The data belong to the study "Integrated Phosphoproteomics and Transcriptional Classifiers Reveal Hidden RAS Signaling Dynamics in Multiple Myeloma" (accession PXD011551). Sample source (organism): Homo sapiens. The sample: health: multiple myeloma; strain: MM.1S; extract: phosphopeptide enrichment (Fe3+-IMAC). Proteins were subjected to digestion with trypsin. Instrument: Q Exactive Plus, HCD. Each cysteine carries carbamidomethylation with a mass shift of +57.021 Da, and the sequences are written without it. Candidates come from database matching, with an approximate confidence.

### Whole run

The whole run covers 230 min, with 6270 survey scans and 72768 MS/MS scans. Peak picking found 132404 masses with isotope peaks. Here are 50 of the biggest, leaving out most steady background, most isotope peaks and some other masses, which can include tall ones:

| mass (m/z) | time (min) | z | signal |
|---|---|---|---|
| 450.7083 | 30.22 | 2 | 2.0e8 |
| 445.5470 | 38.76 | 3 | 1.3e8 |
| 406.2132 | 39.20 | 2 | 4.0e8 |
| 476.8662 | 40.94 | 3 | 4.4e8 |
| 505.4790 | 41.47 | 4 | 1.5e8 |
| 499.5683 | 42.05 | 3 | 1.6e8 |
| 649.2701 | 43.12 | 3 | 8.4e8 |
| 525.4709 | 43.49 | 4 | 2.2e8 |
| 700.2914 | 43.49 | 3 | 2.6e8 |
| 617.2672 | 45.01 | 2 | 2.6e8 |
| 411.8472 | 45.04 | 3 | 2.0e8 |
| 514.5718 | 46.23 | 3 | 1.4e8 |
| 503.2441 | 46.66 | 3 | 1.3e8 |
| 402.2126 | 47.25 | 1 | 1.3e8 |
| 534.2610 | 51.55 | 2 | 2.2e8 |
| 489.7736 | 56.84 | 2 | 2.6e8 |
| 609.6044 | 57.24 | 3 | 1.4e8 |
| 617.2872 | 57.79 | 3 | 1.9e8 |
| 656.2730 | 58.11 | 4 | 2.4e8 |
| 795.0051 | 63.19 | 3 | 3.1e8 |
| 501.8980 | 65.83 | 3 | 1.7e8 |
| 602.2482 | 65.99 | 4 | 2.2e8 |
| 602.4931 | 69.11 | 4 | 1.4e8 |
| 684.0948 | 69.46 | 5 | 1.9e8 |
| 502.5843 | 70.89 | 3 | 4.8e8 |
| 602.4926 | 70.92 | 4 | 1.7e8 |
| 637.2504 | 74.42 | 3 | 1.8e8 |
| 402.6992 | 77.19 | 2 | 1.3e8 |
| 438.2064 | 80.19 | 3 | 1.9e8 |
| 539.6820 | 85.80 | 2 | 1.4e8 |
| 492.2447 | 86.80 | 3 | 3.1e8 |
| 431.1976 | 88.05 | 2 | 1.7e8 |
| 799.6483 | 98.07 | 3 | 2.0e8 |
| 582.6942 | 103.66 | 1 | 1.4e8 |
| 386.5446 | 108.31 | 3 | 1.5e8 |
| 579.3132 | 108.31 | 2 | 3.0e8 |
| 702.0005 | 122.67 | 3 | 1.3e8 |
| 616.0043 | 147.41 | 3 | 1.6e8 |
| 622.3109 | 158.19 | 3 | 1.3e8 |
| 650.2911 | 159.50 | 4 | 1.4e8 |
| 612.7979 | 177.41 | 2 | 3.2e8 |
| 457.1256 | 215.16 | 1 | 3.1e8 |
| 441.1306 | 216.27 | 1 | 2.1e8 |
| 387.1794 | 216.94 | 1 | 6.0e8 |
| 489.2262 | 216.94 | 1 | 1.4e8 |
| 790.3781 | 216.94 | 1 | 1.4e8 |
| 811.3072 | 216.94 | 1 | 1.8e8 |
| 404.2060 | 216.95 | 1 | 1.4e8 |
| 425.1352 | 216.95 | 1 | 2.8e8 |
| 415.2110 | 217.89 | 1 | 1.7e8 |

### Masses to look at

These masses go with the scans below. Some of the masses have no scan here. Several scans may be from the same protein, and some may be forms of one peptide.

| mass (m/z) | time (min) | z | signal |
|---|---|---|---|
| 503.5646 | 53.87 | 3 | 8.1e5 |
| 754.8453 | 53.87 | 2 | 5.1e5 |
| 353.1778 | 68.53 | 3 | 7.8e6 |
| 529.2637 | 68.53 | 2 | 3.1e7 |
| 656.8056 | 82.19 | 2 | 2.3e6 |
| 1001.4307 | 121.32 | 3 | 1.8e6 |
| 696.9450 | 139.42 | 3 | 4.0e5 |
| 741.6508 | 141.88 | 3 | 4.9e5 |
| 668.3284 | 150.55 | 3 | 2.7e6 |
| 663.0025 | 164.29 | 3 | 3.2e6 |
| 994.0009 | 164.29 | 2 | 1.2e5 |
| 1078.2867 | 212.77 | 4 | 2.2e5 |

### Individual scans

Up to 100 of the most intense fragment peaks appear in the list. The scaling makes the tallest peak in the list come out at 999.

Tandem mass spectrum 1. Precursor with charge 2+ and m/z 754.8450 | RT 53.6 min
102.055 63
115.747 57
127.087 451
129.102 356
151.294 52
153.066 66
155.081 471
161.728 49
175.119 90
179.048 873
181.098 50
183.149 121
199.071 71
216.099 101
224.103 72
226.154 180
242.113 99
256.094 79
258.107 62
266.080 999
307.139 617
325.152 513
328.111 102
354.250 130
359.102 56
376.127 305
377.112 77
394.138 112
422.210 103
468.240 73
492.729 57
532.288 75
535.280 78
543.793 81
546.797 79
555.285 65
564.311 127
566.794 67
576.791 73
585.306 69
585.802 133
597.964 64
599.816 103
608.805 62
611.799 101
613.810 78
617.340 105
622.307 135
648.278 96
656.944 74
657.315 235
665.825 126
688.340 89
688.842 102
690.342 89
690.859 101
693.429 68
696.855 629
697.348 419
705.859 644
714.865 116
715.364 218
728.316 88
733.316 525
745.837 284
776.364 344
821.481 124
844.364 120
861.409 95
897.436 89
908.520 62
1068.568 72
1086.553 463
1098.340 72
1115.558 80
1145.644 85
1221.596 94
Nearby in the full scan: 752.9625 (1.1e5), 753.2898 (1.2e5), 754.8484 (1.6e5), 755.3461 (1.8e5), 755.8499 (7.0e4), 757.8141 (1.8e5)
Ions assigned:
102.055 imm E
127.087 a2
155.081 b2
179.048 y1
216.099 QS internal
224.103 b3-H2O
226.154 PK internal
242.113 b3
258.107 EQ internal
266.080 y2
325.152 b4-H3PO4
354.250 PKK internal
376.127 y3-H2O
377.112 y3-NH3
394.138 y3
422.210 b5-H3PO4
535.280 y9-NH3^2
585.306 y10-H3PO4^2
622.307 b11^2
648.278 b6
657.315 b12-NH3^2
665.825 b12^2
693.429 PKKPLE internal
705.859 p-H3PO4^2
733.316 y6
745.837 p-H2O^2
776.364 b7
861.409 y7
1086.553 y9
1115.558 b10
1145.644 b11-H3PO4
Interpretation: GPST(ph)PKKPLEQSC
P(correct): 98%
Could also be: none
Source protein: Isoform 4 of Ubiquitin carboxyl-terminal hydrolase 15 (USP15, Q9Y4E8-4)

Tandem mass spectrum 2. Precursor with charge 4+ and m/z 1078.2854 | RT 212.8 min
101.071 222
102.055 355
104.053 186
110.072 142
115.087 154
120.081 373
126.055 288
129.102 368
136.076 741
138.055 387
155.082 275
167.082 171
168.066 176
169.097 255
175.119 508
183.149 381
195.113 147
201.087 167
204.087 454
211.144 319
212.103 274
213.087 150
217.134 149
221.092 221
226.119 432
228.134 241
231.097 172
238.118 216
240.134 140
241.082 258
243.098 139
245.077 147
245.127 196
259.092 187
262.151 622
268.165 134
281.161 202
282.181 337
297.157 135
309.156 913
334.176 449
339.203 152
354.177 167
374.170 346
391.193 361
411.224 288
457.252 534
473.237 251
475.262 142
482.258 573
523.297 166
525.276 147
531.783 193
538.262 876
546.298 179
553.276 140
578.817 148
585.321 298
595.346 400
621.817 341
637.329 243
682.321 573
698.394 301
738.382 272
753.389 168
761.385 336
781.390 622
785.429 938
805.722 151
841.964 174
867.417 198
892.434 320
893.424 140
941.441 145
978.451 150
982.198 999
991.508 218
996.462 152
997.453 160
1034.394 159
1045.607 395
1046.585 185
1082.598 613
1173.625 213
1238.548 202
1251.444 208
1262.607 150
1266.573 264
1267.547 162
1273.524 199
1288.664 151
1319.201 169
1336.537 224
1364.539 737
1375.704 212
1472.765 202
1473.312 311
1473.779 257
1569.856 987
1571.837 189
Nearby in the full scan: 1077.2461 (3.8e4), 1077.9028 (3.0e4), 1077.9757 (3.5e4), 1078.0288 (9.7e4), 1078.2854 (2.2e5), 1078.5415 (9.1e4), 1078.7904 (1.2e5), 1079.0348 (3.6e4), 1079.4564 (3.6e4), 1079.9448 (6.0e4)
Ions assigned:
101.071 imm Q
102.055 imm E
104.053 imm M
110.072 imm H
120.081 imm F
175.119 y1
282.181 PLA internal
309.156 PPN internal
339.203 LQP internal
374.170 PFE internal
411.224 PLAE internal
457.252 y4
473.237 PFEV internal
482.258 PLAEA internal
523.297 y9^2
553.276 PPNPF internal
578.817 y10-NH3^2
585.321 y5
595.346 PLAEAI internal
682.321 b12-H3PO4^2
698.394 y6
785.429 y14^2
841.964 y15^2
982.198 y27^3
1034.394 b8
1045.607 y9
1082.598 y20^2
1251.444 b10
1266.573 b11-H3PO4
1288.664 y11
1336.537 a11
1364.539 b11
1472.765 y27^2
1569.856 y14
Interpretation: RSDSM(ox)T(ph)FLGCIPPNPFEVPLAEAIPLADQPHLLQPNAR with an M+2 precursor
P(correct): 35%
Could also be: RSDS(ph)M(ox)TFLGCIPPNPFEVPLAEAIPLADQPHLLQPNAR with an M+2 precursor, probability 25%; RS(ph)DSM(ox)TFLGCIPPNPFEVPLAEAIPLADQPHLLQPNAR with an M+2 precursor, probability 25%
The doubt is over which residue is modified.
Source protein: E3 ubiquitin-protein ligase UBR5 (UBR5, O95071)

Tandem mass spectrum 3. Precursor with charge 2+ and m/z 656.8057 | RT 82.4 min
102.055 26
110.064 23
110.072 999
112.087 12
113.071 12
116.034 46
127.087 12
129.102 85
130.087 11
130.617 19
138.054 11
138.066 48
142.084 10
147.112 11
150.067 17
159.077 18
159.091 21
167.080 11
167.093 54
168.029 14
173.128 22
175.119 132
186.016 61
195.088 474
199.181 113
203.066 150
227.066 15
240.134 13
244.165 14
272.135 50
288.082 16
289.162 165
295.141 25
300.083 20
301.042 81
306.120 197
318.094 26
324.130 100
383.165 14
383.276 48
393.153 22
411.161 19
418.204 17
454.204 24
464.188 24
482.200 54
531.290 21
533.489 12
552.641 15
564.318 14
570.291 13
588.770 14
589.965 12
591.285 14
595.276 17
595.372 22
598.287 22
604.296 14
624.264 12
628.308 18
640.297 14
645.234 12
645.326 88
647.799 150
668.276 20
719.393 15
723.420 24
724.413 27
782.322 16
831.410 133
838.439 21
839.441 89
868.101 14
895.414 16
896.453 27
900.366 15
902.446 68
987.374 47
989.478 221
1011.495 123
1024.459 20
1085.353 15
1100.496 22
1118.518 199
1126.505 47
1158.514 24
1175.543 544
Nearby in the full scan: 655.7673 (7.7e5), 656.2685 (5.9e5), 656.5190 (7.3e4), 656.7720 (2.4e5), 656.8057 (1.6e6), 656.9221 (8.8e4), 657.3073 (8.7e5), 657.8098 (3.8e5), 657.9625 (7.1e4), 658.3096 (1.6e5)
Ions assigned:
102.055 imm E
110.072 imm H
112.087 imm R-NH3
159.077 SA internal
159.091 imm W
167.093 a2
175.119 y1
195.088 b2
272.135 y2-NH3
289.162 y2
306.120 b3-H2O
324.130 b3
383.165 a4
393.153 b4-H2O
411.161 b4
418.204 y3
454.204 a5
464.188 b5-H2O
482.200 b5
531.290 y4
628.308 y5-NH3
645.326 y5
647.799 p-H2O^2
668.276 b6
782.322 b7
831.410 y6
895.414 b8
902.446 y7
989.478 y8
1118.518 y9
1158.514 y10-NH3
1175.543 y10
Interpretation: HGESAWNLENR
P(correct): 99%
Could also be: none
Source protein: Phosphoglycerate mutase 1 (PGAM1, P18669)

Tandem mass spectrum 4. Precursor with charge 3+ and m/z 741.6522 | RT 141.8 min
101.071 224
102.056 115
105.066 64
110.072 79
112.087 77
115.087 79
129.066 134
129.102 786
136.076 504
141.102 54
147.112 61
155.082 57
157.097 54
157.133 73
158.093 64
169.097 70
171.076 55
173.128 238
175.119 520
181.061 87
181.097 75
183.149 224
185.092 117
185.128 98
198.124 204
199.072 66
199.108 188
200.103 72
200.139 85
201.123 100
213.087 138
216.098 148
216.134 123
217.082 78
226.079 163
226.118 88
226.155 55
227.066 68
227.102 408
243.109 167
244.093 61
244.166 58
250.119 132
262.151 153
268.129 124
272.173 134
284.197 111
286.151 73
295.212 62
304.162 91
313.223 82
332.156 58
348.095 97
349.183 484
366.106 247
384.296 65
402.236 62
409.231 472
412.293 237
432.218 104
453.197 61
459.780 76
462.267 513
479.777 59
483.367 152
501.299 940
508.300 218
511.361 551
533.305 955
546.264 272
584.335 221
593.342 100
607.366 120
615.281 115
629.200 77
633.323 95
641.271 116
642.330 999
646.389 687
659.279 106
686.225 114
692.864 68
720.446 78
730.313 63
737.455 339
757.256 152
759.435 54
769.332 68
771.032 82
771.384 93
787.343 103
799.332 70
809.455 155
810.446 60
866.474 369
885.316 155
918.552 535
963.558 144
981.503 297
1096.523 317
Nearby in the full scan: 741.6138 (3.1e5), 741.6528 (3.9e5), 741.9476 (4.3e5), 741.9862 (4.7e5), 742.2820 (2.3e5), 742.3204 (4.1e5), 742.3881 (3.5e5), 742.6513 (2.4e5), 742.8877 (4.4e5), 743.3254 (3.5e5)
Ions assigned:
101.071 imm Q
112.087 imm R-NH3
136.076 imm Y
158.093 y1-NH3
175.119 y1
198.124 b2-H2O
199.108 b2-NH3
216.134 b2
244.093 DGA internal
262.151 y2
332.156 y3-NH3
349.183 y3
366.106 b3-NH3
462.267 y4
533.305 y5
629.200 b5
646.389 y6
659.279 b7-H3PO4
686.225 b6
757.256 b7
787.343 b8-H3PO4
809.455 y7
866.474 y8
885.316 b8
981.503 y9
1096.523 y10
Interpretation: KSS(ph)MDGAQNQDDGYLALSSR
P(correct): 90%
Could also be: KS(ph)SMDGAQNQDDGYLALSSR, probability 10%
The doubt is over which residue is modified.
Source protein: Neuron navigator 2 (NAV2, Q8IVL1)

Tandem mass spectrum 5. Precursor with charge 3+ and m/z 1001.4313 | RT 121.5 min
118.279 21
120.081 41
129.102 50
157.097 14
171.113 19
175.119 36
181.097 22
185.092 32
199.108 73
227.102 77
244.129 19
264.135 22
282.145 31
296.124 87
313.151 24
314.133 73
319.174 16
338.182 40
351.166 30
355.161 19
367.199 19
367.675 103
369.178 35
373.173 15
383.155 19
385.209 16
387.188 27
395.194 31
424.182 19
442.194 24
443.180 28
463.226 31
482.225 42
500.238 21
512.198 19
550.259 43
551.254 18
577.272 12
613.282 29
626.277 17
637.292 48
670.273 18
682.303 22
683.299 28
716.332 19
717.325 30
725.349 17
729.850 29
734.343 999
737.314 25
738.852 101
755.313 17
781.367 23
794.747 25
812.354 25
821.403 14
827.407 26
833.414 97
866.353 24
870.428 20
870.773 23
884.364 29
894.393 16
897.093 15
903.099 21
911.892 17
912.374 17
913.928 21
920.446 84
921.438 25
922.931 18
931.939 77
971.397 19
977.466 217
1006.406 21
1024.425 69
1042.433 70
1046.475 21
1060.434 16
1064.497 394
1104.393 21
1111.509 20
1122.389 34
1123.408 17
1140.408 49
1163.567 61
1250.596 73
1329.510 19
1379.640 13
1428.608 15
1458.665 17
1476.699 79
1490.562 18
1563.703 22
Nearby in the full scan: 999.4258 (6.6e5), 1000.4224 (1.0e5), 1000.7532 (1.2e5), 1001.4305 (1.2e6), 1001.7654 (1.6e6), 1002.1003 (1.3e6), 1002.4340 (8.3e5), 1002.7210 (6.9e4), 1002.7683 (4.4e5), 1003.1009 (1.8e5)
Ions assigned:
157.097 PS-CO internal
171.113 PT-CO internal
175.119 y1
181.097 PT-H2O internal
185.092 PS internal
199.108 PT internal
227.102 PE internal
244.129 DK internal
296.124 PSE-H2O internal
314.133 PSE internal
319.174 y3
355.161 b3-H2O
367.675 y8^2
373.173 b3
387.188 PTTS internal
442.194 b4-H3PO4
443.180 PSEE internal
463.226 y5
500.238 PESVS internal
550.259 y6
613.282 PTTSPE internal
626.277 b6-H3PO4
637.292 y7
716.332 y8-H2O
717.325 y8-NH3
729.850 y16-H2O^2
734.343 y8
738.852 y16^2
755.313 b7-H3PO4
833.414 y9
884.364 b8-H3PO4
920.446 y10
922.931 y20-H2O^2
931.939 y20^2
971.397 b9-H3PO4
977.466 y11
1042.433 b10-H3PO4
1046.475 y12-H2O
1064.497 y12
1122.389 b10-H2O
1140.408 b10
1163.567 y13
1250.596 y14
1379.640 y15
1428.608 b14-H3PO4
1476.699 y16
Interpretation: EDKS(ph)PSEESAPTTSPESVSGSVPSSGSSGR
P(correct): 60%
Could also be: EDKSPS(ph)EESAPTTSPESVSGSVPSSGSSGR, probability 25%; EDKSPSEES(ph)APTTSPESVSGSVPSSGSSGR, probability 10%
The doubt is over which residue is modified.
Source protein: UV excision repair protein RAD23 homolog A (RAD23A, P54725)

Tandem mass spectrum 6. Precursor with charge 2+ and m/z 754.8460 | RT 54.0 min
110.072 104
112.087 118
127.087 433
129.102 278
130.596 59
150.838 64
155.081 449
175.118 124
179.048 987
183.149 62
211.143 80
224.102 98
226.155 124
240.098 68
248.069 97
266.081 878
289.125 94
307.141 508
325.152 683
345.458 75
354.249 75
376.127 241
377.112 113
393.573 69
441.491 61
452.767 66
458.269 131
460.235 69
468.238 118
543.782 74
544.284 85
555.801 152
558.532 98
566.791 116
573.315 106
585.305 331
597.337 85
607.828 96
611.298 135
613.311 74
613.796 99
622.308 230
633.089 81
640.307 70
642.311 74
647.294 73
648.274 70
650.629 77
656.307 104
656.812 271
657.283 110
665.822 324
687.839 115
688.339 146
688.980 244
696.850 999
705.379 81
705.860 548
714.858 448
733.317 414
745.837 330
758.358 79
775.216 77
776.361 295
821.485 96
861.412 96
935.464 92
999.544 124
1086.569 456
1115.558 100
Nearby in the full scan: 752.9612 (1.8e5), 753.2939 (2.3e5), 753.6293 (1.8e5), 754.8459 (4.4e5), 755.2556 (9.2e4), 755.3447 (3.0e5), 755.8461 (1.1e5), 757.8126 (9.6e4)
Same precursor as scan 1 and at about the same time. The peaks in common include scan 1's b10, b11^2, b12^2, y1, y2, y6, y7 and y9.
Ions assigned:
127.087 a2
155.081 b2
179.048 y1
183.149 PL-CO internal
211.143 PL internal
224.102 b3-H2O
226.155 PK internal
248.069 y2-H2O
266.081 y2
325.152 b4-H3PO4
354.249 PKK internal
376.127 y3-H2O
377.112 y3-NH3
543.782 y9^2
544.284 y9^2+i
573.315 b11-H3PO4^2
585.305 y10-H3PO4^2
613.796 b11-NH3^2
622.308 b11^2
648.274 b6
656.812 b12-H2O^2
665.822 b12^2
705.860 p-H3PO4^2
733.317 y6
745.837 p-H2O^2
758.358 b7-H2O
861.412 y7
1086.569 y9
1115.558 b10
Interpretation: GPST(ph)PKKPLEQSC
P(correct): 90%
Could also be: GPS(ph)TPKKPLEQSC, probability 5%
The doubt is over which residue is modified.
Source protein: Isoform 4 of Ubiquitin carboxyl-terminal hydrolase 15 (USP15, Q9Y4E8-4)

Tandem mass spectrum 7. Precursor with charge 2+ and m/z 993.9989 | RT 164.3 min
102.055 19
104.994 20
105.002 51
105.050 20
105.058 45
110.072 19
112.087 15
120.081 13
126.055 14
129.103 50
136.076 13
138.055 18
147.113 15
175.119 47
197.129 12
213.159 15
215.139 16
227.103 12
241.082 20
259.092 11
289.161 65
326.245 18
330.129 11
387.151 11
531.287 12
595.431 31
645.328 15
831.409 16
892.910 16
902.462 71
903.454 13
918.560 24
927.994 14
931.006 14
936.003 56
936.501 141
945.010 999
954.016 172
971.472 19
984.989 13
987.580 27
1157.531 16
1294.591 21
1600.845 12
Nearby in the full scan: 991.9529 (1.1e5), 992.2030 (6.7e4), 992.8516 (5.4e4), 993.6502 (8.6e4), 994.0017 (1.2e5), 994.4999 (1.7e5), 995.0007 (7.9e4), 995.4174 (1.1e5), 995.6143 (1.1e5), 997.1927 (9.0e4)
Relative to scan 3, this peptide measures about 674.39 Da heavier. Recurring here: that scan's y1, y2, y4, y5, y6 and y7.
Ions assigned:
102.055 imm E
110.072 imm H
112.087 imm R-NH3
175.119 y1
213.159 b2
289.161 y2
326.245 b3
531.287 y4
595.431 b5
645.328 y5
831.409 y6
902.462 y7
918.560 b8
945.010 p-H3PO4^2
971.472 y8-H3PO4
984.989 p-H2O^2
987.580 b9-H3PO4
1157.531 y10-H3PO4
1294.591 y11-H3PO4
1600.845 b14-H3PO4
Interpretation: LVLIRHGES(ph)AWNLENR
P(correct): 99%
Could also be: none
Source protein: Phosphoglycerate mutase 1 (PGAM1, P18669)

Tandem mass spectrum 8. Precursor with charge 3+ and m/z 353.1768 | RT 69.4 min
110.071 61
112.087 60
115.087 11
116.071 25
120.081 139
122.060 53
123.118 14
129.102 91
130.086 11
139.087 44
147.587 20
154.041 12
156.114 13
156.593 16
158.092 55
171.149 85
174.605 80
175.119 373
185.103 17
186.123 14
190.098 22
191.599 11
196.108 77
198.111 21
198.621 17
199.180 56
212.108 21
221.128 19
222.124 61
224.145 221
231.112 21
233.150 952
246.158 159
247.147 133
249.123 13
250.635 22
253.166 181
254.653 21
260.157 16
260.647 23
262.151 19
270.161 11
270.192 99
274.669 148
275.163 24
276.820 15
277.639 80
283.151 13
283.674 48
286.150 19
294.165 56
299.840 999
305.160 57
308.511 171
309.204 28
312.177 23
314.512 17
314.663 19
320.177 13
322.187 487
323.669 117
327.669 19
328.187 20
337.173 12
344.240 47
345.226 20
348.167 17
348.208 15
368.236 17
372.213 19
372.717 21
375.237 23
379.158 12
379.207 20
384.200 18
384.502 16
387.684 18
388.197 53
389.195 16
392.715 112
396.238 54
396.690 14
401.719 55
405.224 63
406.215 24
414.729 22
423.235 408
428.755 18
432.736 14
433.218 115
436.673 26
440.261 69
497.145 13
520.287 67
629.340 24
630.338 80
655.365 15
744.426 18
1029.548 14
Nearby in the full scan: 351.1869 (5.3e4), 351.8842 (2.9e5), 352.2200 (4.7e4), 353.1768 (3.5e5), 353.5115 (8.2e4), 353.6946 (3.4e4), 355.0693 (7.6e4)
Ions assigned:
112.087 imm R-NH3
120.081 imm F
158.092 y1-NH3
175.119 y1
186.123 b3^2
253.166 b2-NH3
260.647 y4^2
270.192 b2
305.160 y2-NH3
322.187 y2
405.224 y3-H2O
423.235 y3
440.261 b4-H3PO4
520.287 y4
Interpretation: IRTS(ph)PTFR
P(correct): 85%
Could also be: IRT(ph)SPTFR, probability 15%
The doubt is over which residue is modified.
Source protein: Large ribosomal subunit protein uL23 (RPL23A, P62750)

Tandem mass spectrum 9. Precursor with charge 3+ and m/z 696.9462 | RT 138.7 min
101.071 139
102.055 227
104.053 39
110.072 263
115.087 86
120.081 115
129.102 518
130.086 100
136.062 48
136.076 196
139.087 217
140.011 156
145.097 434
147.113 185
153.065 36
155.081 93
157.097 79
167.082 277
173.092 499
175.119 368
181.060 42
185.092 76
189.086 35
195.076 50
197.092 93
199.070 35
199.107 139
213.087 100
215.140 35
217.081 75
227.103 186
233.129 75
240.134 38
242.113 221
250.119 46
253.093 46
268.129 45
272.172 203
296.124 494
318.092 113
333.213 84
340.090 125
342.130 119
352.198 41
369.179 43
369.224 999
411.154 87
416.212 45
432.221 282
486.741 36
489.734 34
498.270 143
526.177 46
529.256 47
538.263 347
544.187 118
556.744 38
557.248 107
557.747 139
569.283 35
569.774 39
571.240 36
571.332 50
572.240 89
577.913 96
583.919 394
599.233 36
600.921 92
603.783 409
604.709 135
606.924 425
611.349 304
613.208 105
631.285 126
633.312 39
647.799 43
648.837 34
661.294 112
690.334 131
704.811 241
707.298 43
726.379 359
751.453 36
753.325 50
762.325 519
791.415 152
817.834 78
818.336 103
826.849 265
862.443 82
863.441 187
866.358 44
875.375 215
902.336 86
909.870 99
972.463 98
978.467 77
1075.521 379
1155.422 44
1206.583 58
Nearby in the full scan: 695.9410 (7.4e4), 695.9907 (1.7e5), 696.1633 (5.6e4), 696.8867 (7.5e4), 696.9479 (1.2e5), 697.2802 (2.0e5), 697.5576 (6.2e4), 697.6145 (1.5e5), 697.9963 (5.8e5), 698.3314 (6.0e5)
Ions assigned:
102.055 imm E
104.053 imm M
110.072 imm H
145.097 a2
155.081 b2-H2O
173.092 b2
175.119 y1
185.092 PD-CO internal
199.107 PE-CO internal
213.087 PD internal
227.103 PE internal
242.113 b3-H3PO4
253.093 DH internal
272.172 y2
318.092 DSD internal
340.090 b3
342.130 PED internal
352.198 y3-NH3
369.224 y3
432.221 y7^2
489.734 y8^2
498.270 y4
529.256 y9-H2O^2
538.263 y9^2
544.187 PEDSD internal
583.919 y15^3
603.783 y10^2
611.349 y5
661.294 y11^2
704.811 y12^2
707.298 PDHDLE internal
726.379 y6
753.325 y13-H2O^2
762.325 y13^2
817.834 y14-H2O^2
818.336 y14-NH3^2
826.849 y14^2
863.441 y7
866.358 y15-H2O^2
875.375 y15^2
978.467 y8
1075.521 y9
Interpretation: TAS(ph)PEDSDMPDHDLEPPR
P(correct): 98%
Could also be: none
Source protein: E3 ubiquitin-protein ligase UBR5 (UBR5, O95071)

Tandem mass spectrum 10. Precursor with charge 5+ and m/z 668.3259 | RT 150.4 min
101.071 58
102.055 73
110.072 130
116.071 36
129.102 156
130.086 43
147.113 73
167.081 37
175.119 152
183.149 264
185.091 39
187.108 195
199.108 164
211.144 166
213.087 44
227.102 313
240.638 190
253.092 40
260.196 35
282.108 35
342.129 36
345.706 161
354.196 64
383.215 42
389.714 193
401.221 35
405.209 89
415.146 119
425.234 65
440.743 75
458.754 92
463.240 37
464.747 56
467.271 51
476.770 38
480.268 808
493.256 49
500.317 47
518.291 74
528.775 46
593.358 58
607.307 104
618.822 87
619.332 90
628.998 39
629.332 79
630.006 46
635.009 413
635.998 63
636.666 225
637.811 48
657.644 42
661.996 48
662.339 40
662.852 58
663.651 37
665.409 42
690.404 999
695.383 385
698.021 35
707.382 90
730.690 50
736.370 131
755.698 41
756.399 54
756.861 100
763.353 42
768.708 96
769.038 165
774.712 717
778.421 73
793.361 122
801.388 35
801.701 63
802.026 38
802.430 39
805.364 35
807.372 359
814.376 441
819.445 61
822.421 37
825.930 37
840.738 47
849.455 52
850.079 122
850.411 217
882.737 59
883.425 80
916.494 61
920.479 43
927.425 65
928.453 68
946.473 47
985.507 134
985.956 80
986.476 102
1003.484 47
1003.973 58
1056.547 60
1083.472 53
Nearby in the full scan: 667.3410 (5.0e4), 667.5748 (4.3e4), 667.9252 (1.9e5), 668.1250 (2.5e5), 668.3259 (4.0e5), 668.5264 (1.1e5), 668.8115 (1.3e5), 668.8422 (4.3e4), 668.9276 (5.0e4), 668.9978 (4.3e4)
Ions assigned:
101.071 imm Q
102.055 imm E
110.072 imm H
175.119 y1
240.638 y4^2
342.129 DPE internal
345.706 y6^2
383.215 y3
401.221 y7-H2O^2
415.146 PSDD internal
458.754 y8^2
463.240 y4-NH3
467.271 b4-H3PO4
476.770 b8-H3PO4^2
480.268 y4
593.358 y5
690.404 y6
695.383 b6-H3PO4
730.690 b19^3
793.361 b6
807.372 b21^3
819.445 y7
882.737 b23^3
916.494 y8
1003.484 b17^2
Interpretation: RQLS(ph)IDTRPFRPASEGNPSDDPEPLPAHR with an M+2 precursor
P(correct): 95%
Could also be: none
Source protein: E3 ubiquitin-protein ligase UBR5 (UBR5, O95071)

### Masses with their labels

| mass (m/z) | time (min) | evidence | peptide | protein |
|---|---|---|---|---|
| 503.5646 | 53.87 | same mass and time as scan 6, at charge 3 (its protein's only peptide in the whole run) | GPST(ph)PKKPLEQSC (site uncertain) | USP15 (rests on one peptide) |
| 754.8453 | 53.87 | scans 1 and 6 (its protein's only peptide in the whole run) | GPST(ph)PKKPLEQSC | USP15 (rests on one peptide) |
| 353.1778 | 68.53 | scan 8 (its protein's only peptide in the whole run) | IRTS(ph)PTFR (site uncertain) | RPL23A (rests on one peptide) |
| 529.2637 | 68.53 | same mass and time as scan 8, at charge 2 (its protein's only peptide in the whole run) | IRTS(ph)PTFR (site uncertain) | RPL23A (rests on one peptide) |
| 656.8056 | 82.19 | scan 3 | HGESAWNLENR | PGAM1 |
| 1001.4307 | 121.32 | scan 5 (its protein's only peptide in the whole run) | EDKS(ph)PSEESAPTTSPESVSGSVPSSGSSGR (site uncertain) | RAD23A (rests on one peptide) |
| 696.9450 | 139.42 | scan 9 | TAS(ph)PEDSDMPDHDLEPPR | UBR5 |
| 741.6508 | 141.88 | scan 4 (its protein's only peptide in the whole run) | KSS(ph)MDGAQNQDDGYLALSSR (site uncertain) | NAV2 (rests on one peptide) |
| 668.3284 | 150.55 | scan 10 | RQLS(ph)IDTRPFRPASEGNPSDDPEPLPAHR with an M+2 precursor | UBR5 |
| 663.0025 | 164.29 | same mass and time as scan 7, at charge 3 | LVLIRHGES(ph)AWNLENR | PGAM1 |
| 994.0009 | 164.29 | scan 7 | LVLIRHGES(ph)AWNLENR | PGAM1 |
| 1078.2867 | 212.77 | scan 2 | RSDSM(ox)T(ph)FLGCIPPNPFEVPLAEAIPLADQPHLLQPNAR with an M+2 precursor (site uncertain) | UBR5 |

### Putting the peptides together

- Scans 2, 9 and 10: 3 peptides of E3 ubiquitin-protein ligase UBR5 (UBR5, O95071). These scans cover residues 1306-1323, 2025-2062 and 2366-2394 of its 2799 residues.
- Scans 3 and 7: 2 peptides of Phosphoglycerate mutase 1 (PGAM1, P18669). These scans cover residues 6-21 of its 254 residues.